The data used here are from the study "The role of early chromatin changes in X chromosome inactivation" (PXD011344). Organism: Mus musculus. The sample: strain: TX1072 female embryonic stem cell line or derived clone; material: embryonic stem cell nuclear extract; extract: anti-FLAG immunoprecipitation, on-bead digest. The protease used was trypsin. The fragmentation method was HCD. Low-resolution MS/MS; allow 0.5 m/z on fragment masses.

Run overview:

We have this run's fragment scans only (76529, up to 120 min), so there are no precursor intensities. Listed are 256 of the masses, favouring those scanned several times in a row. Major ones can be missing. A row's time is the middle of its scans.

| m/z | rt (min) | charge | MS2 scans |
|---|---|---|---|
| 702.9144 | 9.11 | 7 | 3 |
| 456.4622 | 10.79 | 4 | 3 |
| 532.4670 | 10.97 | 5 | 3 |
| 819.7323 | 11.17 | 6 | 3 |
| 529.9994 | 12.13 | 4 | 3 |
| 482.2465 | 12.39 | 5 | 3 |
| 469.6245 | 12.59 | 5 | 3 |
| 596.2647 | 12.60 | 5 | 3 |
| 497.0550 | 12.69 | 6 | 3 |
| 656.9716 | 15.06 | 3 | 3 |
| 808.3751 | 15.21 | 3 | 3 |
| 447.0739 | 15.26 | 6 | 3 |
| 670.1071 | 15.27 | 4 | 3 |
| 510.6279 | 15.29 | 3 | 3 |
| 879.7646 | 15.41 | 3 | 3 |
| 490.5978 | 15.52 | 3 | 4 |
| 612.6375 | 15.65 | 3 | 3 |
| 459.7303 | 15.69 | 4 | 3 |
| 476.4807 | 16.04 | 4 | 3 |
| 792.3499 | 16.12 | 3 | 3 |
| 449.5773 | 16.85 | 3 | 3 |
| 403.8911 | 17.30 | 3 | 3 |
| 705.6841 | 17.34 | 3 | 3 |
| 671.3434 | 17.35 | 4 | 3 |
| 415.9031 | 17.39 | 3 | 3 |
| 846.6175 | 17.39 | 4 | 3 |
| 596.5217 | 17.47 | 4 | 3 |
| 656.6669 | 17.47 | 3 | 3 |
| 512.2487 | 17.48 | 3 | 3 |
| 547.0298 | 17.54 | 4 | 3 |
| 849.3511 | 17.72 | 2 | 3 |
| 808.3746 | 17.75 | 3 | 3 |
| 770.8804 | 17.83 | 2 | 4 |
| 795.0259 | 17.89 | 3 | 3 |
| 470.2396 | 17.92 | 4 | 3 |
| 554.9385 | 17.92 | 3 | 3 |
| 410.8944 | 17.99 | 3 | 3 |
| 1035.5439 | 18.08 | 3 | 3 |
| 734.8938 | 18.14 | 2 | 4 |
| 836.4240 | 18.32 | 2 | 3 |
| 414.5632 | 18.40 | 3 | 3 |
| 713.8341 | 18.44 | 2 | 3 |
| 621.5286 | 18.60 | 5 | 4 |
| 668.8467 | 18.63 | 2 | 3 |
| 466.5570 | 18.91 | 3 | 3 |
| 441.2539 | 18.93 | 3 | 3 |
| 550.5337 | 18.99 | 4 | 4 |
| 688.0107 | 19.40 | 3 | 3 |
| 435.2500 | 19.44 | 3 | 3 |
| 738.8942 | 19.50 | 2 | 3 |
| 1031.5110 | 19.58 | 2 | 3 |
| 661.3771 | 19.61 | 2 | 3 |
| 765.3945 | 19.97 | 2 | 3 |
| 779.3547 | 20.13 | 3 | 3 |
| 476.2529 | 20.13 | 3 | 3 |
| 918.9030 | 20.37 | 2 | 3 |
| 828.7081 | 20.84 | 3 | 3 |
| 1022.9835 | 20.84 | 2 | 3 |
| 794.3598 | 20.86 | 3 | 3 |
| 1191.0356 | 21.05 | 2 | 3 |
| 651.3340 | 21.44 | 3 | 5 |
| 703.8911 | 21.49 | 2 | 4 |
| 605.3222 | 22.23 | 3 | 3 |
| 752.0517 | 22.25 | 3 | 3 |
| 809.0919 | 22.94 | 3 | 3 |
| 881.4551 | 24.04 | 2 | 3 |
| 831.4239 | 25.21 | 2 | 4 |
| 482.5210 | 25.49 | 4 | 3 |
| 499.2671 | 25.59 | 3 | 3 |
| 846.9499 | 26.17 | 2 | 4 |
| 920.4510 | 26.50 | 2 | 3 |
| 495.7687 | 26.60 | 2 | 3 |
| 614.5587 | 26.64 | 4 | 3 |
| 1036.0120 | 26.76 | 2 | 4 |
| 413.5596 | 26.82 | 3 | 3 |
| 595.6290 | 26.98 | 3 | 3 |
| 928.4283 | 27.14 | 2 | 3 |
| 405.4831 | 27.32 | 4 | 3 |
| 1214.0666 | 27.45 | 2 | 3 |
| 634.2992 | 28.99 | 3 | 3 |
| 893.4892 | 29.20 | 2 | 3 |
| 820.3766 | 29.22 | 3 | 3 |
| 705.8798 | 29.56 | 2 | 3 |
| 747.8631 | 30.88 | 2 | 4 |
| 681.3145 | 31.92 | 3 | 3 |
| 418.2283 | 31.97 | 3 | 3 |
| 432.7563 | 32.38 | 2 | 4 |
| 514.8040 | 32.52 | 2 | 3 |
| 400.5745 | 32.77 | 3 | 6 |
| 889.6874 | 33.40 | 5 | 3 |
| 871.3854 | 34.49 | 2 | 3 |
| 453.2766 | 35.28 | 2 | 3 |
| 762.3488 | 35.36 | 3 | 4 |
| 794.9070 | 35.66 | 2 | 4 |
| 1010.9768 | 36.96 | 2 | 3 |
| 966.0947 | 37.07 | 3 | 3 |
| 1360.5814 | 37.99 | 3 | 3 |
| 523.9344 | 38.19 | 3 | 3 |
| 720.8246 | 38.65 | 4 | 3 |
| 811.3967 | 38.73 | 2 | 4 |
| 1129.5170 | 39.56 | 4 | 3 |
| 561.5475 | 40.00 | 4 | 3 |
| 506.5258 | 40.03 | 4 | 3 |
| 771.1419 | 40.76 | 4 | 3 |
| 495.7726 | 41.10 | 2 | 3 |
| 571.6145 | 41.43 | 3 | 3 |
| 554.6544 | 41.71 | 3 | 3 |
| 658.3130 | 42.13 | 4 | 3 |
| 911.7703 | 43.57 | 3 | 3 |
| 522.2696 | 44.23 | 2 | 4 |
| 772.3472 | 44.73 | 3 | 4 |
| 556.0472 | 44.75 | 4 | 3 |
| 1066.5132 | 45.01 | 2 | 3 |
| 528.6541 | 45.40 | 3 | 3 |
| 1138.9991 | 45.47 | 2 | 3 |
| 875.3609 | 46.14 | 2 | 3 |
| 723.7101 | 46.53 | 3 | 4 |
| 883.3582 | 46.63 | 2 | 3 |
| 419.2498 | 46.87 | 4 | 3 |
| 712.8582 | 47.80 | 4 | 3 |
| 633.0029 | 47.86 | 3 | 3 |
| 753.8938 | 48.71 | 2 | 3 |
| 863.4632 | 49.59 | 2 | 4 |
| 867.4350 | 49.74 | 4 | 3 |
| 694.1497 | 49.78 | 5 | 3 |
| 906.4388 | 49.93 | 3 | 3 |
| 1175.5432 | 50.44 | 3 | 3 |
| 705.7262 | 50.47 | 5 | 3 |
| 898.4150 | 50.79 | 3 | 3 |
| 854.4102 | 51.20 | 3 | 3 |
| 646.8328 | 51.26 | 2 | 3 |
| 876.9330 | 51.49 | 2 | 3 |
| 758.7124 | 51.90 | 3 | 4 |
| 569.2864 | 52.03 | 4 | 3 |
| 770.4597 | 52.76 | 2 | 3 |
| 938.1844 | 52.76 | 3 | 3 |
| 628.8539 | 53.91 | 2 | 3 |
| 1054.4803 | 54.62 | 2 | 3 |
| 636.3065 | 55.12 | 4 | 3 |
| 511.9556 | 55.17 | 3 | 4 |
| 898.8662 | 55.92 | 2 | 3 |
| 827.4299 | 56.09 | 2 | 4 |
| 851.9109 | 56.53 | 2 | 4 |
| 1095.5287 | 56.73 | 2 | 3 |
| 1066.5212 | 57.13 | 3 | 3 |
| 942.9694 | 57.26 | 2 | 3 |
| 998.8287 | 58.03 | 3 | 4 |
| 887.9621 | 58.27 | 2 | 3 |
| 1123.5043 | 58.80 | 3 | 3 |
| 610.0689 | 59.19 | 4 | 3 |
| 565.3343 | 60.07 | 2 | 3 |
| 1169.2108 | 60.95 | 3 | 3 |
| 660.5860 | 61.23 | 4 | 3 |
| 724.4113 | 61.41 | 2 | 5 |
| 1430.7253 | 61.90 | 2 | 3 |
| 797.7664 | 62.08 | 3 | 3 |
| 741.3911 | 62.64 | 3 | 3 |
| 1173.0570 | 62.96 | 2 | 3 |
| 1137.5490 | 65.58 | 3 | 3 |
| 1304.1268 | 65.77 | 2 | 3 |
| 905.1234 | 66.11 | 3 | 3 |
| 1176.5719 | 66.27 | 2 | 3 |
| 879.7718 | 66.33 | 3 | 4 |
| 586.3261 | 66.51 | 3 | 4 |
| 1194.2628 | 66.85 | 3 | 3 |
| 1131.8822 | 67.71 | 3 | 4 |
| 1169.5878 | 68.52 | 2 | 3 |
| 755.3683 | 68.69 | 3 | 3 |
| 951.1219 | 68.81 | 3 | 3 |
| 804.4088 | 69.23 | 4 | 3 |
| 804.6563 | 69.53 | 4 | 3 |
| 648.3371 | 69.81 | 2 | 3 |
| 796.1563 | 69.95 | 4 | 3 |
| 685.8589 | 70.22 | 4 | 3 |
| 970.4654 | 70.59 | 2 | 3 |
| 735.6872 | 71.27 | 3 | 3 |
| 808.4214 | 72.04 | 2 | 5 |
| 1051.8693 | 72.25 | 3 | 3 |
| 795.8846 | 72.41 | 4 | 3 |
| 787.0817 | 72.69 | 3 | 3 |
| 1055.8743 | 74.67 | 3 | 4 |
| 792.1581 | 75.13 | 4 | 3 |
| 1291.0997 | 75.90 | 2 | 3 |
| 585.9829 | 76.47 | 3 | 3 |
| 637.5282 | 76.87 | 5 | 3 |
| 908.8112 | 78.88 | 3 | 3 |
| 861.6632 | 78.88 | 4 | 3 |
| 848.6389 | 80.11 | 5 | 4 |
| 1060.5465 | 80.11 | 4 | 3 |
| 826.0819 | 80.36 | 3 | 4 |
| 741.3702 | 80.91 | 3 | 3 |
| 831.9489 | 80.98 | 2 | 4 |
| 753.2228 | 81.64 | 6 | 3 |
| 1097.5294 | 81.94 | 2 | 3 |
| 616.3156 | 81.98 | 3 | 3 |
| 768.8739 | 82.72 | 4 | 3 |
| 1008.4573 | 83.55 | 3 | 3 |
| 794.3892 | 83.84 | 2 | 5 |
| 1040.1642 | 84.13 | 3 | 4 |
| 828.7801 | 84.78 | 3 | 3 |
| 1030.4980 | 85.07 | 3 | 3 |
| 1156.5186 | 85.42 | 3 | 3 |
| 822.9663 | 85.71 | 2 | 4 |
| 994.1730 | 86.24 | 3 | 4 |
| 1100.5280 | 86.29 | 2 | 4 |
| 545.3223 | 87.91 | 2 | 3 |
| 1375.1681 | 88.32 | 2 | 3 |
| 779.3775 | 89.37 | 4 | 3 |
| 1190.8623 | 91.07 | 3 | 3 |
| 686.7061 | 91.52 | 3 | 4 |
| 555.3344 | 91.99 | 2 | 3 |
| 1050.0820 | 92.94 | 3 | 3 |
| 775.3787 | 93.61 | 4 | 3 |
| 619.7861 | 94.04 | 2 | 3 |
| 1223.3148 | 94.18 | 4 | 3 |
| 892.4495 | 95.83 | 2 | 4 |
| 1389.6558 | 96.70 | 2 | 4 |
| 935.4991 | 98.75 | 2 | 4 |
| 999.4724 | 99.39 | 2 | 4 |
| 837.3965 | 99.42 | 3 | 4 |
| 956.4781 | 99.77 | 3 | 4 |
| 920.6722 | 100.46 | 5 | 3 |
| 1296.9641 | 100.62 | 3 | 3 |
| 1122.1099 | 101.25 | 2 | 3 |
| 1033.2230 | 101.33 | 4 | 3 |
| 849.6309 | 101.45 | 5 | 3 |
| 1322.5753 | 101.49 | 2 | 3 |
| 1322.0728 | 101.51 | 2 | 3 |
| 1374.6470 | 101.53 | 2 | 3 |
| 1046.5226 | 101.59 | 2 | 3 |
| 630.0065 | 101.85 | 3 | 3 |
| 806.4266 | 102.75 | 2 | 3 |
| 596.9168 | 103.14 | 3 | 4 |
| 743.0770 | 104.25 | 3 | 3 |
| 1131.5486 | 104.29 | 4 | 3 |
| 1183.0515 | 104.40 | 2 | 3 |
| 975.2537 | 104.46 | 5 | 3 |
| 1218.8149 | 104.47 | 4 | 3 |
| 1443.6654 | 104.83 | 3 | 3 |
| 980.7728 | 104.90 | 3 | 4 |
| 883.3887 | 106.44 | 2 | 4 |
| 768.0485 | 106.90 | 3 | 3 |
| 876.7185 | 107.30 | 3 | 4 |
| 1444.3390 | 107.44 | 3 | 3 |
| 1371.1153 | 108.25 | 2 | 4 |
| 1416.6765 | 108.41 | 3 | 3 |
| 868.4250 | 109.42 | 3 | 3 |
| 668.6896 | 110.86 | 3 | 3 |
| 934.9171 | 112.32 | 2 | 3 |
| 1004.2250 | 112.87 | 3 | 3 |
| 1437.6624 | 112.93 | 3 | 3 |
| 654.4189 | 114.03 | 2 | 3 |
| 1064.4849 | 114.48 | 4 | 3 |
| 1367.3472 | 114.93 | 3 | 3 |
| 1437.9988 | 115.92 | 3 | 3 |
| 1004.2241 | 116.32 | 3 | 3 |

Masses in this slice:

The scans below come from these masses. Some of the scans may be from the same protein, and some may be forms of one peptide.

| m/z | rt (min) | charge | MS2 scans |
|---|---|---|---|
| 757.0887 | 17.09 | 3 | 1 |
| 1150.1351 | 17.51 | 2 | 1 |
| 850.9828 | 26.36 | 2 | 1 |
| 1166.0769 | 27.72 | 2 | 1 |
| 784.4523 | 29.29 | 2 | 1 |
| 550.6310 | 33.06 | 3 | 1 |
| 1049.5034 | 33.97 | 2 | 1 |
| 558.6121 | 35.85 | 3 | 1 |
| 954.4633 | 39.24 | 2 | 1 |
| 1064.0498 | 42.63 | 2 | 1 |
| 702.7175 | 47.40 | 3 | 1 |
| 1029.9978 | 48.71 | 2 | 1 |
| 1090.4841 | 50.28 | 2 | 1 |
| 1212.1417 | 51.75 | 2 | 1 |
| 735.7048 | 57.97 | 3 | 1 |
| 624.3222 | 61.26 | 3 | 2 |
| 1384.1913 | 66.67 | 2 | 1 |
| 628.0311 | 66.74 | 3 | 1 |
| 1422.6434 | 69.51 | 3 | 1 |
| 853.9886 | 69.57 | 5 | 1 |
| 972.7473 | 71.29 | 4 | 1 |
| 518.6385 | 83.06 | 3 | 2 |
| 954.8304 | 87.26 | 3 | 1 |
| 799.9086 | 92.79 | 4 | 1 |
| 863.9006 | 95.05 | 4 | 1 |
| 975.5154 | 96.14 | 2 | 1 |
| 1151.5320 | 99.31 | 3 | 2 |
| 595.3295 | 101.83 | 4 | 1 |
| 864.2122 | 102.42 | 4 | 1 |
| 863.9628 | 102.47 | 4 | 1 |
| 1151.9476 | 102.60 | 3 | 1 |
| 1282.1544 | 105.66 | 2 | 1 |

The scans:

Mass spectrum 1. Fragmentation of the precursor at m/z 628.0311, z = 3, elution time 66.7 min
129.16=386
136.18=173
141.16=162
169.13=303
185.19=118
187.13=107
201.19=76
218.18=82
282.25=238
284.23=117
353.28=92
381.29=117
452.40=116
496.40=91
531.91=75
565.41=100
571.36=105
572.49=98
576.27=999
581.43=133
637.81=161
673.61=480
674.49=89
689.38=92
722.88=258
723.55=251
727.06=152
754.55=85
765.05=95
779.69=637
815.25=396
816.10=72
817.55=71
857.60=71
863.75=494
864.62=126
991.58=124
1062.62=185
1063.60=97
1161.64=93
Likeliest peptide: GVPALVALVASSQSVREAK, probability 99%
Source protein: Splicing regulator ARVCF (Arvcf, P98203)
Explained peaks: 576.27 = y17^3+, 779.69 = y15^2+, 863.75 = y17^2+, 673.61 = y13^2+, 815.25 = y16^2+, 129.16 = a2 or y1-18, 722.88 = y14^2+, 1062.62 = y10, 637.81 = y12^2+, 581.43 = y11^2+, 991.58 = y9, 1063.60 = y10 13C, 1161.64 = y11, 689.38 = y6, 496.40 = y9^2+, 218.18 = y2, 201.19 = y2-17, 531.91 = y10^2+, 817.55 = y7

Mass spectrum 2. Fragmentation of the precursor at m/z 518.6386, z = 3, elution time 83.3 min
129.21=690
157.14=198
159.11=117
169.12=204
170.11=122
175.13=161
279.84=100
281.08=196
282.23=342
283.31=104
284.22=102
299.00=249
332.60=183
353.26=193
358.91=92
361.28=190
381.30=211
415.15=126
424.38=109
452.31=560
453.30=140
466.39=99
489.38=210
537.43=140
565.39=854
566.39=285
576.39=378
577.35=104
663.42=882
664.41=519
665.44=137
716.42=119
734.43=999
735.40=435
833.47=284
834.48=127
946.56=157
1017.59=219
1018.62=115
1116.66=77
Compared with scan 1, this peptide measures about 328.18 Da lighter. Moved by the same mass: scan 1's y6 to 361.28 (y3 here), y7 to 489.38 (y4 here), y9 to 663.42 (y6 here), y10 to 734.43 (y7 here), y11 to 833.47 (y8 here).
Likeliest peptide: GVPALVALVASSQSVR, probability 99%
Source protein: Splicing regulator ARVCF (Arvcf, P98203)
Explained peaks: 734.43 = y7, 663.42 = y6, 129.21 = a2, 735.40 = y7 13C, 576.39 = y5, 833.47 = y8, 1017.59 = y10, 489.38 = y4, 157.14 = b2, 361.28 = y3, 175.13 = y1, 946.56 = y9, 537.43 = b6, 834.48 = y8 13C, 716.42 = y7-18, 1018.62 = y10 13C, 577.35 = y5 13C, 1116.66 = y11

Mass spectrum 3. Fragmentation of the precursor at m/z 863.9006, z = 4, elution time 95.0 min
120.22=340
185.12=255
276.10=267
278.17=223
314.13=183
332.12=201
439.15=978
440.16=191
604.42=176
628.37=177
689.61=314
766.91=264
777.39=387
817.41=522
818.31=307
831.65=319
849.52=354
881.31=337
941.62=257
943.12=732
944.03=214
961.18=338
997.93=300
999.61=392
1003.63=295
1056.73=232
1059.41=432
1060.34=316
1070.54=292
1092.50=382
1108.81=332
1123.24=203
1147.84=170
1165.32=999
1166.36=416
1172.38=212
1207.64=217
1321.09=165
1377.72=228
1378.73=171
Likeliest peptide: THVVRFHECVEETELYCGLCGESIGERNSR, probability 90%
Source protein: 43 kDa receptor-associated protein of the synapse (Rapsn, P12672)
Explained peaks: 439.15 = b7^2+, 1092.50 = b9-17, 120.22 = imm F, 831.65 = y7, 689.61 = y13^2+, 1377.72 = y13, 1207.64 = y11, 1172.38 = y21^2+, 1123.24 = y20^2+, 604.42 = y11^2+ or b15^3+, 1378.73 = y13 13C

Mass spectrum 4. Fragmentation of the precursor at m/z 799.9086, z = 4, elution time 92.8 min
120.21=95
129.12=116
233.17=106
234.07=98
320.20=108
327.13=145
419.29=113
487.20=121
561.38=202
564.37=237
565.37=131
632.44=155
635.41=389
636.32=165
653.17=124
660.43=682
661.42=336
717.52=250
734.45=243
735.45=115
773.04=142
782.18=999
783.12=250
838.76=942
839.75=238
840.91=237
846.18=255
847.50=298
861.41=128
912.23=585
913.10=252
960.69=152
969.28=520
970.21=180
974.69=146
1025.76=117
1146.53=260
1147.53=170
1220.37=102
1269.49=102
Likeliest peptide: KITAFVPNDGCLNFIEENDEVLVAGFGRK picked at isotope +1, probability 60%; or KITAFVPNDGCLNFIEEN(deam)DEVLVAGFGRK, probability 10%; or KITAFVPNDGCLN(deam)FIEENDEVLVAGFGRK, probability 10%; or KITAFVPN(deam)DGCLNFIEENDEVLVAGFGRK, probability 5%; or something unlisted, probability 15%
Source protein: Small ribosomal subunit protein uS12 (Rps23, P62267)
Explained peaks, assuming the first: 782.18 = y14^2+, 838.76 = y15^2+, 660.43 = b6, 912.23 = y16^2+, 969.28 = y17^2+, 635.41 = y6, 661.42 = b6 13C, 847.50 = y8, 1146.53 = b11, 846.18 = y23^3+, 717.52 = y13^2+, 734.45 = y7, 564.37 = y5, 561.38 = b5, 1147.53 = b11 13C, 636.32 = y6 13C, 632.44 = a6, 773.04 = y14-18^2+, 1025.76 = y18^2+, 129.12 = y1-18, 735.45 = y7 13C, 1220.37 = y22^2+, 120.21 = imm F

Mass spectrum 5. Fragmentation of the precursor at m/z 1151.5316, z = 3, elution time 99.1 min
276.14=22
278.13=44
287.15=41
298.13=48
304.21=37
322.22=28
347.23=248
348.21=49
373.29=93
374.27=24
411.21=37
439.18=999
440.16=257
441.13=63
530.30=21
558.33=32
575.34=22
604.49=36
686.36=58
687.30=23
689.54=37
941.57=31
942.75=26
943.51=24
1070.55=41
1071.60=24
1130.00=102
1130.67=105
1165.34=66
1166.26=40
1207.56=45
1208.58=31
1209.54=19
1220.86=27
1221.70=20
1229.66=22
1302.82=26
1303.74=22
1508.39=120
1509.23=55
Same neutral mass as scan 3, in a different charge state, but 4 min later. Shared peaks include scan 3's b7^2+, y11 and y13^2+.
Likeliest peptide: THVVRFHECVEETELYCGLCGESIGERNSR, probability 60%; or something unlisted, probability 40%
Source protein: 43 kDa receptor-associated protein of the synapse (Rapsn, P12672), if the peptide is right
Explained peaks: 439.18 = b7^2+, 1508.39 = y26^2+, 1207.56 = y11, 689.54 = y13^2+, 575.34 = b5-18

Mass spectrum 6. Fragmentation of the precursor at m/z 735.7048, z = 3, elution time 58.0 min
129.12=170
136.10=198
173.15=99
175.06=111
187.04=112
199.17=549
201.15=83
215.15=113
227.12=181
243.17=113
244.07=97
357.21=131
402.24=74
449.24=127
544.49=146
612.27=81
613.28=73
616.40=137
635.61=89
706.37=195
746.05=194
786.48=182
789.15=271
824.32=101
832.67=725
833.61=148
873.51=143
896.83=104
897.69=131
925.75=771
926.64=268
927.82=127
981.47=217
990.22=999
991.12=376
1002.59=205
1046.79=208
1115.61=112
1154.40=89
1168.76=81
Likeliest peptide: LLEGESSSSLDEAIRTDLNR, probability 90%
Source protein: Growth hormone-regulated TBC protein 1 (Grtp1, Q9D3N8)
Explained peaks: 990.22 = y18^2+, 925.75 = y17^2+, 832.67 = y15^2+, 199.17 = a2, 789.15 = y14^2+, 1046.79 = y19^2+, 227.12 = b2, 544.49 = y9^2+, 175.06 = y1, 896.83 = y16^2+, 402.24 = y3

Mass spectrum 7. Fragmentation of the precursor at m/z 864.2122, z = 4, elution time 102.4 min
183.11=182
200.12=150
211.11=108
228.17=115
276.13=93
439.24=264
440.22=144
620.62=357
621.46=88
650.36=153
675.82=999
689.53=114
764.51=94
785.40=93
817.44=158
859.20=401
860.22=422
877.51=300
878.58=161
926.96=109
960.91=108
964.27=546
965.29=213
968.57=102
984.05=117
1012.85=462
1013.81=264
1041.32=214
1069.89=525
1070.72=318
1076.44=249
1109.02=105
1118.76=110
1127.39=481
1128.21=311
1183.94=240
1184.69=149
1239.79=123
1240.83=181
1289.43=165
Likeliest peptide: QVPLGPDGLPLLDGGPPLGSFADGPLDRHYLLR picked at isotope +1, probability 35%; or something unlisted, probability 65%
Source protein: Splicing regulator ARVCF (Arvcf, P98203), if the peptide is right
Explained peaks: 675.82 = y18^3+, 964.27 = y17^2+, 1069.89 = y20^2+, 1127.39 = y21^2+, 1012.85 = y18^2+, 620.62 = y10^2+, 877.51 = b9, 439.24 = b9^2+, 1183.94 = y22^2+, 1041.32 = y19^2+ or b22-18^2+, 878.58 = b9 13C, 200.12 = a2, 1184.69 = b25^2+, 1239.79 = y10, 228.17 = b2, 211.11 = b2-17, 1109.02 = y32^3+

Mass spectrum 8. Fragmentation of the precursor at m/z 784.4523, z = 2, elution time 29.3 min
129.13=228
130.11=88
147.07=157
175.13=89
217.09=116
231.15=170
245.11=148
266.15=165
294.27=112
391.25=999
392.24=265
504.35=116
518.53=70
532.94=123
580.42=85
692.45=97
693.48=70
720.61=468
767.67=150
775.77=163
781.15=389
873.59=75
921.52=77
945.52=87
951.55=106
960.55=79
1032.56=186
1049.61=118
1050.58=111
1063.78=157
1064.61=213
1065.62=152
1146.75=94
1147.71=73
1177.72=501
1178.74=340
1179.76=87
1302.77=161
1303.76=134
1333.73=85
Likeliest peptide: KHGVNTVSQIIPFK, probability 99%
Source protein: a variant or close relative of Ribosomal L1 domain-containing protein 1 (Rsl1d1, Q8BVY0)
Explained peaks: 391.25 = y3, 1177.72 = b11, 720.61 = y13^2+, 1178.74 = b11 13C, 392.24 = y3 13C, 129.13 = y1-18, 1064.61 = b10, 1032.56 = y9, 266.15 = b2, 775.77 = parent-18^2+, 1302.77 = y12, 147.07 = y1, 1065.62 = b10 13C, 1303.76 = y12 13C, 532.94 = b10^2+, 504.35 = y4, 294.27 = y2, 951.55 = b9, 1146.75 = y10, 1147.71 = y10 13C

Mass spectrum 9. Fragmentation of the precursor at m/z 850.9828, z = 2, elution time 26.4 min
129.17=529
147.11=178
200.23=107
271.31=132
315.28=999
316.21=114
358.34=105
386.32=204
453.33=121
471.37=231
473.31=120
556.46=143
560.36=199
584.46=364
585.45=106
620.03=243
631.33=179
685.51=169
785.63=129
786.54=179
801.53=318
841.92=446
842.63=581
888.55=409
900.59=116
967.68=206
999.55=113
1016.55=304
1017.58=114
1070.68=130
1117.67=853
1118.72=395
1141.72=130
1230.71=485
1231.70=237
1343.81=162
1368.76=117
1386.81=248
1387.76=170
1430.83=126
Likeliest peptide: KAASLLTQSGLASSAPAK, probability 99%
Source protein: a variant or close relative of Ribosomal L1 domain-containing protein 1 (Rsl1d1, Q8BVY0)
Explained peaks: 315.28 = y3, 1117.67 = y12, 129.17 = y1-18, 1230.71 = y13, 841.92 = parent-18^2+, 888.55 = y10, 1118.72 = y12 13C, 584.46 = b6, 801.53 = y9, 1016.55 = y11, 1386.81 = b15, 1231.70 = y13 13C, 471.37 = b5, 386.32 = y4, 560.36 = y6, 631.33 = y7, 147.11 = y1, 1387.76 = b15 13C, 685.51 = b7, 1343.81 = y14, 556.46 = a6, 271.31 = b3, 1070.68 = b11, 1141.72 = b12, 785.63 = a8, 1430.83 = y15, 453.33 = b5-18, 473.31 = y5, 1368.76 = b15-18, 900.59 = b9, 1017.58 = y11 13C, 999.55 = y11-17, 200.23 = b2, 585.45 = b6 13C, 358.34 = b4

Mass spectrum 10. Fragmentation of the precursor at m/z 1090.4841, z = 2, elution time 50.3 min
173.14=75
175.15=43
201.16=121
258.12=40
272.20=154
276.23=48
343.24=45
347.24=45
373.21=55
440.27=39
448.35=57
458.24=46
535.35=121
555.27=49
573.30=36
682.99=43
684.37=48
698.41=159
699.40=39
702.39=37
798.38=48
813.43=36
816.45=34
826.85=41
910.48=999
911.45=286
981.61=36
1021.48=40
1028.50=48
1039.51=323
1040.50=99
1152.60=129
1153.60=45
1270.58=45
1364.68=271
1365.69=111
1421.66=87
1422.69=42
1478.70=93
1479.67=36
Likeliest peptide: SLAADDEGGPDLEPDYSTATR, probability 99%
Source protein: Splicing regulator ARVCF (Arvcf, P98203)
Explained peaks: 910.48 = y8, 1039.51 = y9, 911.45 = y8 13C, 1364.68 = y12, 698.41 = y6, 272.20 = b3, 1152.60 = y10, 201.16 = b2, 535.35 = y5, 1365.69 = y12 13C, 1040.50 = y9 13C, 1478.70 = y14, 1421.66 = y13, 173.14 = a2, 448.35 = y4, 555.27 = b6-18, 798.38 = b9-18, 1028.50 = b11, 684.37 = b7-18, 276.23 = y2, 458.24 = b5, 1153.60 = y10 13C, 343.24 = b4, 1270.58 = b13, 347.24 = y3, 175.15 = y1, 682.99 = y12^2+, 1422.69 = y13 13C, 1021.48 = y9-18, 258.12 = y2-18, 440.27 = b5-18, 699.40 = y6 13C, 702.39 = b7, 1479.67 = y14 13C, 813.43 = y7, 573.30 = b6, 981.61 = y19-18^2+, 816.45 = b9

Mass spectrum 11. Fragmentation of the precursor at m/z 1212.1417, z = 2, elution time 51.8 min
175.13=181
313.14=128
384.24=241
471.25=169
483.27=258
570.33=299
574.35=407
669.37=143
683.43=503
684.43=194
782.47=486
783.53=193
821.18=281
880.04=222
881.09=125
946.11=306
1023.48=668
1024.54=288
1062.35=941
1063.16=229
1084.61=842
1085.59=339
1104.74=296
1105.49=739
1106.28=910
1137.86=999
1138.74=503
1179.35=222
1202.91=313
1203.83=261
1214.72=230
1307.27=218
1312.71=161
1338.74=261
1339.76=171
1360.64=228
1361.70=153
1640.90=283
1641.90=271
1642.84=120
Likeliest peptide: no confident match

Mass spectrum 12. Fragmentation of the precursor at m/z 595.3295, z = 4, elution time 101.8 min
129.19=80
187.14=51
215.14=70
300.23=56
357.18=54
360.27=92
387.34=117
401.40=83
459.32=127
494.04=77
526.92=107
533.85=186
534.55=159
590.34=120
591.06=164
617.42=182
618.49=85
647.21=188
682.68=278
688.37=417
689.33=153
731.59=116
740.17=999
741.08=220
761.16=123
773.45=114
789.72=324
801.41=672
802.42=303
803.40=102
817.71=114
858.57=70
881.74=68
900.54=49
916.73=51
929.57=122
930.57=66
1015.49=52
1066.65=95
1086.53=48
Likeliest peptide: LRECEGLVDALLHALQSAVGRK, probability 99%
Source protein: Splicing regulator ARVCF (Arvcf, P98203)
Explained peaks: 740.17 = y14^2+, 801.41 = b7, 688.37 = b6, 789.72 = y15^2+, 802.42 = b7 13C, 682.68 = y13^2+, 647.21 = y12^2+, 533.85 = y10^2+, 617.42 = y6, 689.33 = b6 13C, 459.32 = y4, 761.16 = b14^2+, 929.57 = y9, 590.34 = y11^2+, 773.45 = a7, 817.71 = b15^2+, 526.92 = y15^3+, 1066.65 = y10, 360.27 = y3, 618.49 = y6 13C, 401.40 = b7^2+, 129.19 = y1-18, 494.04 = y14^3+, 858.57 = y8, 881.74 = b16^2+, 930.57 = y9 13C, 1015.49 = b9, 900.54 = b8, 1086.53 = b10

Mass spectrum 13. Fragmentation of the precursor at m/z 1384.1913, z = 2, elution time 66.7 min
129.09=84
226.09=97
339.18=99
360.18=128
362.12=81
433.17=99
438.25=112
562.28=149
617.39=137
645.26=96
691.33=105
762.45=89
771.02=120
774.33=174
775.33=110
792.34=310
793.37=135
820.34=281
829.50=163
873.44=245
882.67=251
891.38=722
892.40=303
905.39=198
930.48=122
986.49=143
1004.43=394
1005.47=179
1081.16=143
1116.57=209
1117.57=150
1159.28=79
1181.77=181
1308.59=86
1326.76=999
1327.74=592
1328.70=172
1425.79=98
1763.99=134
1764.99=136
Likeliest peptide: VTEECEEAIPQLVPIGETPDKENVK, probability 99%
Source protein: Ribosomal L1 domain-containing protein 1 (Rsl1d1, Q8BVY0)
Explained peaks: 1326.76 = y12, 891.38 = b8, 1327.74 = y12 13C, 1004.43 = b9, 792.34 = a7, 892.40 = b8 13C, 820.34 = b7, 882.67 = y16^2+, 873.44 = b8-18, 1116.57 = y10, 1005.47 = b9 13C, 829.50 = y7, 1117.57 = y10 13C, 562.28 = b5, 986.49 = b9-18, 617.39 = y5, 1764.99 = y16 13C, 1763.99 = y16, 360.18 = y3, 930.48 = y8, 691.33 = b6, 1425.79 = y13, 129.09 = y1-18

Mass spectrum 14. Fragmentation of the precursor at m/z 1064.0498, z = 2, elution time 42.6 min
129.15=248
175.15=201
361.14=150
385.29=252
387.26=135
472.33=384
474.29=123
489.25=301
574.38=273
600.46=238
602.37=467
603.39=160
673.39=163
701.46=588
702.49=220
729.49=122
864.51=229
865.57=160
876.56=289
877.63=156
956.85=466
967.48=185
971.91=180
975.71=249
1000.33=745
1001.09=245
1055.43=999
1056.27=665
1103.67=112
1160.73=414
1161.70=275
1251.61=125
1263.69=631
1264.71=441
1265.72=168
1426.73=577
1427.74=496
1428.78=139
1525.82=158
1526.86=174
Likeliest peptide: KSSGEIVYCGQVFEKSPLR, probability 99%
Source protein: Large ribosomal subunit protein eL20 (Rpl18a, P62717)
Explained peaks: 1055.43 = parent-18^2+, 1000.33 = y18^2+, 1263.69 = y11, 701.46 = b7, 1426.73 = y12, 1427.74 = y12 13C, 602.37 = b6, 956.85 = y17^2+, 1264.71 = y11 13C, 1160.73 = y10, 472.33 = y4, 489.25 = b5, 876.56 = y7, 1161.70 = y10 13C, 574.38 = a6, 385.29 = y3, 975.71 = y8, 600.46 = y5, 864.51 = b8, 702.49 = b7 13C, 175.15 = y1, 967.48 = b9, 1526.86 = y13 13C, 673.39 = a7, 865.57 = b8 13C, 603.39 = b6 13C, 1525.82 = y13, 877.63 = y7 13C, 1251.61 = b12, 729.49 = y6, 1103.67 = y9

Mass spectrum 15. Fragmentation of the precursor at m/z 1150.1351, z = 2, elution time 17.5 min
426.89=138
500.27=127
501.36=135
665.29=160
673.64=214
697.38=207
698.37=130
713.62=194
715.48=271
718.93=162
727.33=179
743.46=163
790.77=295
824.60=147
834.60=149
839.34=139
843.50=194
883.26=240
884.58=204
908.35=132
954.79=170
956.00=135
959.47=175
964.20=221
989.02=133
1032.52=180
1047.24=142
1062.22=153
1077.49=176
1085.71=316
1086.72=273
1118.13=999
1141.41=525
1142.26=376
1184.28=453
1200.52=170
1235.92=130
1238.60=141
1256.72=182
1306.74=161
Likeliest peptide: KATSLLTQSGLASSAPAKSPGAQK, probability 90%
Source protein: Ribosomal L1 domain-containing protein 1 (Rsl1d1, Q8BVY0)
Explained peaks: 1141.41 = parent-18^2+, 715.48 = y7 or b7, 673.64 = b14^2+, 697.38 = b7-18 or y7-18, 843.50 = b8, 501.36 = b5, 500.27 = y5

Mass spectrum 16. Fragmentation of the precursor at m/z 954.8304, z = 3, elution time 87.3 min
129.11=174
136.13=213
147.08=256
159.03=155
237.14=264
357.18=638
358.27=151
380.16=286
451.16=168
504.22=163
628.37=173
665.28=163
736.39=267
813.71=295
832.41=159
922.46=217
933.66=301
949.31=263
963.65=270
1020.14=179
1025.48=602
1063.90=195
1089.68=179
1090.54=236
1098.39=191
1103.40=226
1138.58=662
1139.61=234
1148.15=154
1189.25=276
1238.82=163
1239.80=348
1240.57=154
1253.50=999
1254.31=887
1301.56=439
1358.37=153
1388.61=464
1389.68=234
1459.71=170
Likeliest peptide: AARDNEVRELVTGTLWNLSSYEPLK picked at isotope +1, probability 30%; or something unlisted, probability 70%
Source protein: Splicing regulator ARVCF (Arvcf, P98203), if the peptide is right
Explained peaks: 1253.50 = b11 or b22^2+, 357.18 = y3, 1301.56 = b23^2+, 813.71 = b15^2+, 963.65 = b17^2+, 736.39 = y6, 147.08 = y1, 1103.40 = y19^2+, 136.13 = imm Y, 1063.90 = b19^2+, 1098.39 = b20-18^2+ or b20-17^2+, 1020.14 = b18^2+, 129.11 = y1-18, 159.03 = imm W, 1358.37 = b24^2+, 358.27 = y3 13C

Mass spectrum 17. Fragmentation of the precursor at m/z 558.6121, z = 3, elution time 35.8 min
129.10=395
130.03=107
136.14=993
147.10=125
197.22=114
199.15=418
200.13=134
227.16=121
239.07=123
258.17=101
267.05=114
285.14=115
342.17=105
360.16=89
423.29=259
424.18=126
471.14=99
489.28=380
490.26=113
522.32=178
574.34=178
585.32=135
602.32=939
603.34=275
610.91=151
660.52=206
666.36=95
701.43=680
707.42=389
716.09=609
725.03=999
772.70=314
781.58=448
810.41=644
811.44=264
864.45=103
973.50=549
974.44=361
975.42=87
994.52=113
Relative to scan 14, the neutral mass is about 453.27 Da lighter. Recurring here: that scan's b5, b6, b7 and b8. Shifted by that mass: that scan's y5 to 147.10 (y1 here), y7 to 423.29 (y3 here), y8 to 522.32 (y4 here), y10 to 707.42 (y6 here), y11 to 810.41 (y7 here).
Likeliest peptide: KSSGEIVYCGQVFEK, probability 99%
Source protein: Large ribosomal subunit protein eL20 (Rpl18a, P62717)
Explained peaks: 136.14 = imm Y, 602.32 = b6, 701.43 = b7, 810.41 = y7, 973.50 = y8, 199.15 = b2-17, 129.10 = y1-18, 707.42 = y6, 489.28 = b5, 974.44 = y8 13C, 603.34 = b6 13C, 811.44 = y7 13C, 423.29 = y3, 574.34 = a6, 522.32 = y4, 585.32 = b6-17, 147.10 = y1, 285.14 = b3-18, 490.26 = b5 13C, 342.17 = b4-18 or b7-18^2+, 864.45 = b8, 258.17 = y2-18, 360.16 = b4

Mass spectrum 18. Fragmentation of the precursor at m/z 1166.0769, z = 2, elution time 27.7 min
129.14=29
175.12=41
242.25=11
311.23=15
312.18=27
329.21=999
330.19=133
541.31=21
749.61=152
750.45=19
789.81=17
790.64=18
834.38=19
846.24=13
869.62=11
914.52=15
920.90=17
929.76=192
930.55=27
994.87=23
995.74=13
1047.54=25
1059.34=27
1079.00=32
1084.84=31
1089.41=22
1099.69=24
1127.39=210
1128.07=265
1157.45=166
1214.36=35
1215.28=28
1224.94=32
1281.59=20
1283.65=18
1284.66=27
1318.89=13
Likeliest peptide: TLGSDSTGDTSEKELLRPDPGR, probability 90%
Source protein: Splicing regulator ARVCF (Arvcf, P98203)
Explained peaks: 329.21 = y3, 929.76 = y17^2+, 749.61 = y13^2+, 175.12 = y1, 1079.00 = b21^2+, 1059.34 = y20^2+, 312.18 = y3-17, 541.31 = y5, 834.38 = b9, 311.23 = y3-18

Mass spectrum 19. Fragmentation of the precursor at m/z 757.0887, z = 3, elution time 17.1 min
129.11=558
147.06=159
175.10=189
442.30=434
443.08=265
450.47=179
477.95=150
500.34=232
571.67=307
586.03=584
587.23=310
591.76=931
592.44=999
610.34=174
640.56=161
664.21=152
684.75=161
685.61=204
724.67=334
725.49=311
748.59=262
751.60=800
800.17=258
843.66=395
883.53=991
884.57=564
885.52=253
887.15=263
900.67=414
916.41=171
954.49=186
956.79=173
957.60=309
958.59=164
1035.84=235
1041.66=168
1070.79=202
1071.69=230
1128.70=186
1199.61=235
Against scan 9, this peptide measures about 568.29 Da heavier. Shared peaks include scan 9's b11 and y1. Moved by the same mass: scan 9's y3 to 883.53 (y9 here), y4 to 954.49 (y10 here), y5 to 1041.66 (y11 here), y6 to 1128.70 (y12 here), y7 to 1199.61 (y13 here).
Likeliest peptide: KAASLLTQSGLASSAPAKSPGAQK, probability 99%
Source protein: a variant or close relative of Ribosomal L1 domain-containing protein 1 (Rsl1d1, Q8BVY0)
Explained peaks: 883.53 = y9, 884.57 = y9 13C, 129.11 = y1-18, 442.30 = y9^2+, 843.66 = y18^2+, 957.60 = b10, 571.67 = b12^2+, 1035.84 = y22^2+, 1199.61 = y13, 500.34 = y5, 685.61 = y15^2+ or b7, 1070.79 = b11, 1128.70 = y12, 954.49 = y10, 956.79 = y20^2+, 1041.66 = y11, 958.59 = b10 13C, 147.06 = y1, 477.95 = y10^2+

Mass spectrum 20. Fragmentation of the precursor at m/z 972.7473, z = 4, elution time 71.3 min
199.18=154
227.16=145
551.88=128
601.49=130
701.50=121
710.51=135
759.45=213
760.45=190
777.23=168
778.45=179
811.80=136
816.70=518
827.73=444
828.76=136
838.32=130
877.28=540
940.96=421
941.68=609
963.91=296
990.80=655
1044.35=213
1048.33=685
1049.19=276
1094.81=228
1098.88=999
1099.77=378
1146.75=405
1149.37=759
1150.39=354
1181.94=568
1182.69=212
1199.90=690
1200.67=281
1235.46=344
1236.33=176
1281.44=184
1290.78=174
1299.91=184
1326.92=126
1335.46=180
Likeliest peptide: MKGSASESPSASVAEATTTDVQVTPTALLQLDREQIR, probability 90%
Source protein: Ribosomal L1 domain-containing protein 1 (Rsl1d1, Q8BVY0)
Explained peaks: 1098.88 = y19^2+, 1149.37 = y20^2+, 1199.90 = y21^2+, 1048.33 = y18^2+, 990.80 = y17^2+, 877.28 = y15^2+, 816.70 = y6, 827.73 = y14^2+, 940.96 = y16^2+, 1235.46 = y22^2+, 1299.91 = y23^2+, 1335.46 = y24^2+, 778.45 = b8, 1290.78 = b14 or y23-18^2+, 777.23 = y13^2+, 710.51 = b15^2+, 838.32 = b18-18^2+ or b18-17^2+, 701.50 = y5

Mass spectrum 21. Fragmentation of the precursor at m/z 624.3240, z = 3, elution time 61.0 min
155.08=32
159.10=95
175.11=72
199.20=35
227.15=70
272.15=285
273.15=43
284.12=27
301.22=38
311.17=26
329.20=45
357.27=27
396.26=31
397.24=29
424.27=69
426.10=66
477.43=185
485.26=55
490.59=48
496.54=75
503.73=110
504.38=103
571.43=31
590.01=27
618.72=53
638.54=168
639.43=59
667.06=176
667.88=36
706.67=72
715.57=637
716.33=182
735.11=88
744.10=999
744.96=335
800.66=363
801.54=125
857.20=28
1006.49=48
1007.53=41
Likeliest peptide: TGLLGPGPGDGCFTLPGRR, probability 99%
Source protein: Splicing regulator ARVCF (Arvcf, P98203)
Explained peaks: 744.10 = y15^2+, 715.57 = y14^2+, 800.66 = y16^2+, 272.15 = b3, 477.43 = y14^3+, 667.06 = y13^2+, 638.54 = y12^2+, 503.73 = y9^2+, 159.10 = b2, 735.11 = y15-18^2+, 175.11 = y1, 485.26 = y4, 1006.49 = y9, 857.20 = y17^2+, 357.27 = a4, 590.01 = y11^2+

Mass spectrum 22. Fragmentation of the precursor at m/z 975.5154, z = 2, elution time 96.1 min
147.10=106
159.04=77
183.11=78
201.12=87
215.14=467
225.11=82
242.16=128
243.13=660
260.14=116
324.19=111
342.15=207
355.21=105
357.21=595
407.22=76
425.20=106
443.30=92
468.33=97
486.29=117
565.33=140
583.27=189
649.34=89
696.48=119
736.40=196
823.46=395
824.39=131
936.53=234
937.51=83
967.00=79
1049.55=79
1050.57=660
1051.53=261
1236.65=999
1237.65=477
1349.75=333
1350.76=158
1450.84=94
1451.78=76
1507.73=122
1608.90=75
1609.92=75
Likeliest peptide: ELVTGTLWNLSSYEPLK, probability 99%
Source protein: Splicing regulator ARVCF (Arvcf, P98203)
Explained peaks: 1236.65 = y10, 243.13 = b2, 1050.57 = y9, 357.21 = y3, 1237.65 = y10 13C, 215.14 = a2, 823.46 = y7, 1349.75 = y11, 1051.53 = y9 13C, 936.53 = y8, 342.15 = b3, 736.40 = y6, 583.27 = b6-18, 1350.76 = y11 13C, 824.39 = y7 13C, 242.16 = y2-18, 1507.73 = y13, 696.48 = b7-18, 486.29 = y4, 260.14 = y2, 324.19 = b3-18, 147.10 = y1, 425.20 = b4-18, 468.33 = y4-18, 1450.84 = y12, 443.30 = b4, 649.34 = y5, 937.51 = y8 13C, 225.11 = b2-18, 159.04 = imm W, 1451.78 = y12 13C, 1608.90 = y14, 1609.92 = y14 13C

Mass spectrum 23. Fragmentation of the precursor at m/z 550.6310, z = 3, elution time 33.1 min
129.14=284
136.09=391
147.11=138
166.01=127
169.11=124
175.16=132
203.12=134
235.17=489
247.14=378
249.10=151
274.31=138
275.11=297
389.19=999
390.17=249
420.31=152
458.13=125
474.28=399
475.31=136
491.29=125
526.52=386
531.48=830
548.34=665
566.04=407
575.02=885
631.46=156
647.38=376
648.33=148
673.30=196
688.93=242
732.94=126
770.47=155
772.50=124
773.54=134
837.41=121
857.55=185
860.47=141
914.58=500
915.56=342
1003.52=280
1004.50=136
Likeliest peptide: (pyro)-QYNIPHGPIVGSTRK, probability 99%
Source protein: Emerin (Emd, O08579)
Explained peaks: 389.19 = b3, 575.02 = y11^2+, 548.34 = y5, 914.58 = y9, 566.04 = y11-18^2+, 474.28 = y4-17 or a4, 136.09 = imm Y, 526.52 = y10^2+, 247.14 = a2, 647.38 = y6, 915.56 = y9 13C, 275.11 = b2, 129.14 = y1-18, 1003.52 = b9, 390.17 = b3 13C, 857.55 = y8, 631.46 = y12^2+, 420.31 = y8-18^2+, 648.33 = y6 13C, 147.11 = y1, 1004.50 = b9 13C, 458.13 = y9^2+, 491.29 = y4

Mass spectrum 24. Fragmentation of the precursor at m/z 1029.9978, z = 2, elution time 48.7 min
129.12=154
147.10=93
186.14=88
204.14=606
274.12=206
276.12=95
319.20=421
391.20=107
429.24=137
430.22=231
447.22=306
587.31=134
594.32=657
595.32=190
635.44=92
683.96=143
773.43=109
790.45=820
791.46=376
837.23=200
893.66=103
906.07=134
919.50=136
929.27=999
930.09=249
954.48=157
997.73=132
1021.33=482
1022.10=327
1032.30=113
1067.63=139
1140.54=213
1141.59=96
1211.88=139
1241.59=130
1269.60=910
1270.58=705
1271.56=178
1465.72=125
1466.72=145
Likeliest peptide: SDAIGPREQWEPVFQDGK, probability 99%
Source protein: Protein FRG1 (Frg1, P97376)
Explained peaks: 929.27 = y16^2+, 1269.60 = b11, 790.45 = y7, 1270.58 = b11 13C, 594.32 = y5, 204.14 = y2, 1021.33 = parent-18^2+, 319.20 = y3, 791.46 = y7 13C, 447.22 = y4, 430.22 = y4-17, 1140.54 = b10, 274.12 = b3, 837.23 = y14^2+, 595.32 = y5 13C, 954.48 = b9, 129.12 = y1-18, 683.96 = b12^2+, 429.24 = y4-18, 919.50 = y8, 1241.59 = a11, 1465.72 = b13, 773.43 = y7-17, 893.66 = y15^2+, 1141.59 = b10 13C, 147.10 = y1, 635.44 = b11^2+, 186.14 = y2-18

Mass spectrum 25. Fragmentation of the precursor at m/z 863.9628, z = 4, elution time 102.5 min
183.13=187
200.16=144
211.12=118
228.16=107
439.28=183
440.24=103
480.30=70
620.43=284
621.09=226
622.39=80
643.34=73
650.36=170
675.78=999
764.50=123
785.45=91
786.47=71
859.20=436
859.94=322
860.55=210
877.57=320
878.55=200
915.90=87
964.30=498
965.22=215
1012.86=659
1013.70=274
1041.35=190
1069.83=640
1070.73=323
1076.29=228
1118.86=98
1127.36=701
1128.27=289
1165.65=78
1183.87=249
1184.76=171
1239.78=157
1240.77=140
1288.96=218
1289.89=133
Likeliest peptide: QVPLGPDGLPLLDGGPPLGSFADGPLDRHYLLR, probability 90%
Source protein: Splicing regulator ARVCF (Arvcf, P98203)
Explained peaks: 675.78 = y18^3+, 1127.36 = y21^2+, 1012.86 = y18^2+, 1069.83 = y20^2+, 964.30 = y17^2+, 877.57 = b9, 620.43 = y10^2+, 1183.87 = y22^2+, 1076.29 = y31^3+, 1288.96 = y24^2+, 878.55 = b9 13C, 1041.35 = y19^2+ or b22-18^2+, 439.28 = b9^2+, 1239.78 = y10, 200.16 = a2, 1240.77 = y10 13C, 211.12 = b2-17, 228.16 = b2, 915.90 = y16^2+, 1165.65 = y9-17, 643.34 = y17^3+

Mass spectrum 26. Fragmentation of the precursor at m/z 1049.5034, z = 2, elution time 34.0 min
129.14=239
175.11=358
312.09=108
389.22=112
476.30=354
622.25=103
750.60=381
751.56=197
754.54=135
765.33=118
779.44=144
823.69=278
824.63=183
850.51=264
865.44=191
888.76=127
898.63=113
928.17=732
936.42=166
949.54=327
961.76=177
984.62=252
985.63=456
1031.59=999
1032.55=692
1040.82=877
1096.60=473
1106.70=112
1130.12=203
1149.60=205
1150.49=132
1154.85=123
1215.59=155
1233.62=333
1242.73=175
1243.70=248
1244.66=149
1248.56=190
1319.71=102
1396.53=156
Likeliest peptide: KDGWSQYHFVASSSTIER, probability 99%
Source protein: Catenin delta-2 (Ctnnd2, O35927)
Explained peaks: 1040.82 = parent-18^2+, 928.17 = y16^2+, 1096.60 = y10, 985.63 = y17^2+, 175.11 = y1, 1233.62 = y11, 949.54 = y9, 850.51 = y8, 984.62 = b8-18, 1149.60 = b9, 865.44 = b7, 1248.56 = b10, 1215.59 = y11-18, 779.44 = y7, 1150.49 = b9 13C, 1319.71 = b11

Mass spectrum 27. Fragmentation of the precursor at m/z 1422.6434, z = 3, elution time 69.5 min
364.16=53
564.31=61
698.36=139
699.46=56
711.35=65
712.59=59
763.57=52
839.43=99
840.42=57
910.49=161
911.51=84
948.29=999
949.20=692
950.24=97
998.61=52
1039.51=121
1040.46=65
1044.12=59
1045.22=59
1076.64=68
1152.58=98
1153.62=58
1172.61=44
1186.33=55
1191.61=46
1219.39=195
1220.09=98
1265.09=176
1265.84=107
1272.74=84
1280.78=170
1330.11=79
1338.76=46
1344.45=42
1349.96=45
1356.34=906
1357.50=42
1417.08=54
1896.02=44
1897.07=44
Likeliest peptide: SLPEHFQ(deam)AEPYGLEDDTRSLAADDEGGPDLEPDYSTATR, probability 25%; or SLPEHFQAEPYGLEDDTRSLAADDEGGPDLEPDYSTATR picked at isotope +1, probability 10%; or something unlisted, probability 65%
Source protein: Splicing regulator ARVCF (Arvcf, P98203), if the peptide is right
Explained peaks, assuming the first: 1356.34 = y37^3+, 1219.39 = y23^2+, 1280.78 = y35^3+, 910.49 = y8, 698.36 = y6, 1039.51 = y9, 1152.58 = y10, 1272.74 = b23^2+, 1330.11 = b24^2+, 711.35 = b6, 564.31 = b5, 1153.62 = y10 13C, 840.42 = b7, 699.46 = y6 13C

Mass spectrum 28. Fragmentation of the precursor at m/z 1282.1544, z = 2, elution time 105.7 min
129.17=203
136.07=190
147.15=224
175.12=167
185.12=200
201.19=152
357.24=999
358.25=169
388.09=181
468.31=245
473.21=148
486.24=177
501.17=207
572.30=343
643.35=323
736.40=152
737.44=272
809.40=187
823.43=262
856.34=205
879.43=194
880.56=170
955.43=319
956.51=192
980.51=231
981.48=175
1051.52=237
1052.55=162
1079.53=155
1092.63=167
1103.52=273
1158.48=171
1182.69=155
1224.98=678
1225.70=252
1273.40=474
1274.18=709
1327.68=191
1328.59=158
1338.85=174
Compared with scan 22, the neutral mass is about 613.28 Da heavier. Recurring here: that scan's y1, y3, y4, y6 and y7. Moved by the same mass: that scan's b2 to 856.34 (b7 here), b3 to 955.43 (b8 here).
Likeliest peptide: DNEVRELVTGTLWNLSSYEPLK, probability 90%
Source protein: Splicing regulator ARVCF (Arvcf, P98203)
Explained peaks: 357.24 = y3, 1224.98 = y21^2+, 1273.40 = parent-18^2+, 955.43 = b8, 823.43 = y7, 468.31 = y4-18, 147.15 = y1, 856.34 = b7, 129.17 = y1-18, 956.51 = b8 13C, 1327.68 = b12, 136.07 = imm Y, 486.24 = y4, 358.25 = y3 13C, 1328.59 = b12 13C, 736.40 = y6

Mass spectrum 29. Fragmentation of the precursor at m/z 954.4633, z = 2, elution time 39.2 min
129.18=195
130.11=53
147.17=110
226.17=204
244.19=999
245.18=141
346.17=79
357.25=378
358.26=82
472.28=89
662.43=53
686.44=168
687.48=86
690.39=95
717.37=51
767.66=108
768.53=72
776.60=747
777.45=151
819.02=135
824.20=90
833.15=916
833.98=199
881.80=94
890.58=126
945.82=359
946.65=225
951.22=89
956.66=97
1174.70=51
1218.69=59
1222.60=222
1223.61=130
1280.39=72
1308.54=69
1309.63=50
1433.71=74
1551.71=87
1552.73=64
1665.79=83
Likeliest peptide: KDAEMDRNFDTLDLPK, probability 99%
Source protein: Splicing regulator ARVCF (Arvcf, P98203)
Explained peaks: 244.19 = y2 or b2, 833.15 = y14^2+ or b14^2+, 776.60 = b13^2+, 357.25 = y3, 945.82 = parent-18^2+, 1222.60 = b10, 226.17 = b2-18 or y2-18, 129.18 = y1-18, 686.44 = y6, 1223.61 = b10 13C, 890.58 = y15^2+, 147.17 = y1, 690.39 = b6, 472.28 = y4, 1551.71 = b13, 687.48 = y6 13C, 358.26 = y3 13C, 1552.73 = b13 13C, 1218.69 = y10

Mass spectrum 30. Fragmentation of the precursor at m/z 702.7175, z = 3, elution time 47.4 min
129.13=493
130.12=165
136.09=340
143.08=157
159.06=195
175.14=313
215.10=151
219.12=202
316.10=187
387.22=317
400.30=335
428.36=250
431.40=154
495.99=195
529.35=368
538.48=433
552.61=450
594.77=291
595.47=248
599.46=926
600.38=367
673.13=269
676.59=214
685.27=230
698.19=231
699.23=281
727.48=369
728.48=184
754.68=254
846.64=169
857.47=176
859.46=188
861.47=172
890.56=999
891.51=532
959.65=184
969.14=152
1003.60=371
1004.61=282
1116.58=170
Likeliest peptide: RTEAAKGFELLYQPEVVR, probability 99%
Source protein: Splicing regulator ARVCF (Arvcf, P98203)
Explained peaks: 890.56 = y7, 599.46 = y5, 891.51 = y7 13C, 129.13 = a1, 552.61 = b10^2+, 1003.60 = y8, 727.48 = y6, 529.35 = b5, 600.38 = y5 13C, 136.09 = imm Y, 387.22 = b3, 175.14 = y1, 1004.61 = y8 13C, 754.68 = b13^2+, 495.99 = b9^2+, 728.48 = y6 13C, 861.47 = b8, 1116.58 = y9, 431.40 = b8^2+

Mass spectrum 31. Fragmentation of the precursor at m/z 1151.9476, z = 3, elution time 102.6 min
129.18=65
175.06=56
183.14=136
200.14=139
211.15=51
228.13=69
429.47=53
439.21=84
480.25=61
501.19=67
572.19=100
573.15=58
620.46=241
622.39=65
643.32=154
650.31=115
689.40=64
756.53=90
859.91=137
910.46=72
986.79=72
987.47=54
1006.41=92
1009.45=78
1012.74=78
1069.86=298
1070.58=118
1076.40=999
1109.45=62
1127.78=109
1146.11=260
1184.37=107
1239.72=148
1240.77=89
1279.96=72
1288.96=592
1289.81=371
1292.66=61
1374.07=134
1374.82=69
Likeliest peptide: QVPLGPDGLPLLDGGPPLGSFADGPLDRHYLLR picked at isotope +1, probability 30%; or something unlisted, probability 70%
Source protein: Splicing regulator ARVCF (Arvcf, P98203), if the peptide is right
Explained peaks: 1076.40 = y31^3+, 1288.96 = y24^2+, 1069.86 = y20^2+, 620.46 = y10^2+, 643.32 = y17^3+, 1239.72 = y10, 200.14 = a2, 859.91 = b18-18^2+ or y24^3+, 1374.07 = y26^2+, 1070.58 = b11-17, 1240.77 = y10 13C, 439.21 = b9^2+, 1012.74 = y18^2+, 228.13 = b2, 689.40 = b7-18, 175.06 = y1, 429.47 = y6^2+, 211.15 = b2-17

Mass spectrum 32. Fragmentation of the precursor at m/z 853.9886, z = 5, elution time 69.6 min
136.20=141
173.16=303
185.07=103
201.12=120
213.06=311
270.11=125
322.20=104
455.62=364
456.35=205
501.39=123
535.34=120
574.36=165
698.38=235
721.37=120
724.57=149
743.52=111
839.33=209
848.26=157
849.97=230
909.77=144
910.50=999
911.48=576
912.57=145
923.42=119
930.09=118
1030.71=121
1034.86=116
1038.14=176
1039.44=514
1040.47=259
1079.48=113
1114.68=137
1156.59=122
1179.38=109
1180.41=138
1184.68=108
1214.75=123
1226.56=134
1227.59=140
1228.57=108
Likeliest peptide: SLPEHFQAEPYGLEDDTRSLAADDEGGPDLEPDYSTATR picked at isotope +1, probability 25%; or SLPEHFQ(deam)AEPYGLEDDTRSLAADDEGGPDLEPDYSTATR, probability 10%; or something unlisted, probability 65%
Source protein: Splicing regulator ARVCF (Arvcf, P98203), if the peptide is right
Explained peaks, assuming the first: 910.50 = y8 or b8, 1039.44 = y9 or b9, 455.62 = b8^2+ or y8^2+, 173.16 = a2, 698.38 = y6, 839.33 = b7, 136.20 = imm Y, 270.11 = a3, 1214.75 = b22^2+, 201.12 = b2, 535.34 = y5, 930.09 = b25^3+, 1179.38 = b21^2+

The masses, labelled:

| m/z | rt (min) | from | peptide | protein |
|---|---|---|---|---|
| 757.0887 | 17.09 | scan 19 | KAASLLTQSGLASSAPAKSPGAQK | a variant or close relative of Rsl1d1 |
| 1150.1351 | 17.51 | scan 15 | KATSLLTQSGLASSAPAKSPGAQK | Rsl1d1 |
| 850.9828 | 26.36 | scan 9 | KAASLLTQSGLASSAPAK | a variant or close relative of Rsl1d1 |
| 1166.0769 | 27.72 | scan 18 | TLGSDSTGDTSEKELLRPDPGR | Arvcf |
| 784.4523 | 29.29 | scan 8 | KHGVNTVSQIIPFK | a variant or close relative of Rsl1d1 |
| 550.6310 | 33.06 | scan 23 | (pyro)-QYNIPHGPIVGSTRK | Emd |
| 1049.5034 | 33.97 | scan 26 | KDGWSQYHFVASSSTIER | Ctnnd2 |
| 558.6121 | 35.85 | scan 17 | KSSGEIVYCGQVFEK | Rpl18a |
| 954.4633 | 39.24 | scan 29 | KDAEMDRNFDTLDLPK | Arvcf |
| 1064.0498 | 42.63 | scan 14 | KSSGEIVYCGQVFEKSPLR | Rpl18a |
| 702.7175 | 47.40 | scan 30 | RTEAAKGFELLYQPEVVR | Arvcf |
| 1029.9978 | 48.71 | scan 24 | SDAIGPREQWEPVFQDGK | Frg1 |
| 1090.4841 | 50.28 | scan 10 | SLAADDEGGPDLEPDYSTATR | Arvcf |
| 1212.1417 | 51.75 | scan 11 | unlabelled | - |
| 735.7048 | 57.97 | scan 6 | LLEGESSSSLDEAIRTDLNR | Grtp1 |
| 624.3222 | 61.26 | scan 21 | TGLLGPGPGDGCFTLPGRR | Arvcf |
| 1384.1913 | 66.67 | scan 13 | VTEECEEAIPQLVPIGETPDKENVK | Rsl1d1 |
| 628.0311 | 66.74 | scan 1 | GVPALVALVASSQSVREAK | Arvcf |
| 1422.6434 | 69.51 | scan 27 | SLPEHFQ(deam)AEPYGLEDDTRSLAADDEGGPDLEPDYSTATR (only a guess) | Arvcf, if the peptide is right |
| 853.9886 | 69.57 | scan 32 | SLPEHFQAEPYGLEDDTRSLAADDEGGPDLEPDYSTATR picked at isotope +1 (only a guess) | Arvcf, if the peptide is right |
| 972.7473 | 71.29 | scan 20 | MKGSASESPSASVAEATTTDVQVTPTALLQLDREQIR | Rsl1d1 |
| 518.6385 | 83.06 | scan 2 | GVPALVALVASSQSVR | Arvcf |
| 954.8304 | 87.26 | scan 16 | AARDNEVRELVTGTLWNLSSYEPLK picked at isotope +1 (only a guess) | Arvcf, if the peptide is right |
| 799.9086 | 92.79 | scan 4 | KITAFVPNDGCLNFIEENDEVLVAGFGRK picked at isotope +1 (modification uncertain) | Rps23 |
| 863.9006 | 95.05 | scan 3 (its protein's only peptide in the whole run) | THVVRFHECVEETELYCGLCGESIGERNSR | Rapsn (rests on one peptide) |
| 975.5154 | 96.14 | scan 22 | ELVTGTLWNLSSYEPLK | Arvcf |
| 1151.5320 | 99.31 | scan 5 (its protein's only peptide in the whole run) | THVVRFHECVEETELYCGLCGESIGERNSR (uncertain) | Rapsn, if the peptide is right (rests on one peptide) |
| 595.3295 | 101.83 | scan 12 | LRECEGLVDALLHALQSAVGRK | Arvcf |
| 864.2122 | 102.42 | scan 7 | QVPLGPDGLPLLDGGPPLGSFADGPLDRHYLLR picked at isotope +1 (only a guess) | Arvcf, if the peptide is right |
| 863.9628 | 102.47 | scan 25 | QVPLGPDGLPLLDGGPPLGSFADGPLDRHYLLR | Arvcf |
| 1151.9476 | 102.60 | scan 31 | QVPLGPDGLPLLDGGPPLGSFADGPLDRHYLLR picked at isotope +1 (only a guess) | Arvcf, if the peptide is right |
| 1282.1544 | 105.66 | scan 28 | DNEVRELVTGTLWNLSSYEPLK | Arvcf |

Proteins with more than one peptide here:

- Scans 1, 2, 10, 12, 18, 21, 22, 25, 28, 29 and 30: 11 peptides of Splicing regulator ARVCF (Arvcf, P98203). These scans cover residues 139-171, 217-235, 269-289, 459-480, 542-563, 633-666, 803-821 and 911-932 of its 962 residues. Scans 7, 16, 27, 31 and 32 may belong here too.
- Scans 8, 9, 13, 15, 19 and 20: 6 peptides of Ribosomal L1 domain-containing protein 1 (Rsl1d1, Q8BVY0) or of its close relatives.
- Scans 14 and 17: 2 peptides of Large ribosomal subunit protein eL20 (Rpl18a, P62717). These scans cover residues 56-74 of its 176 residues.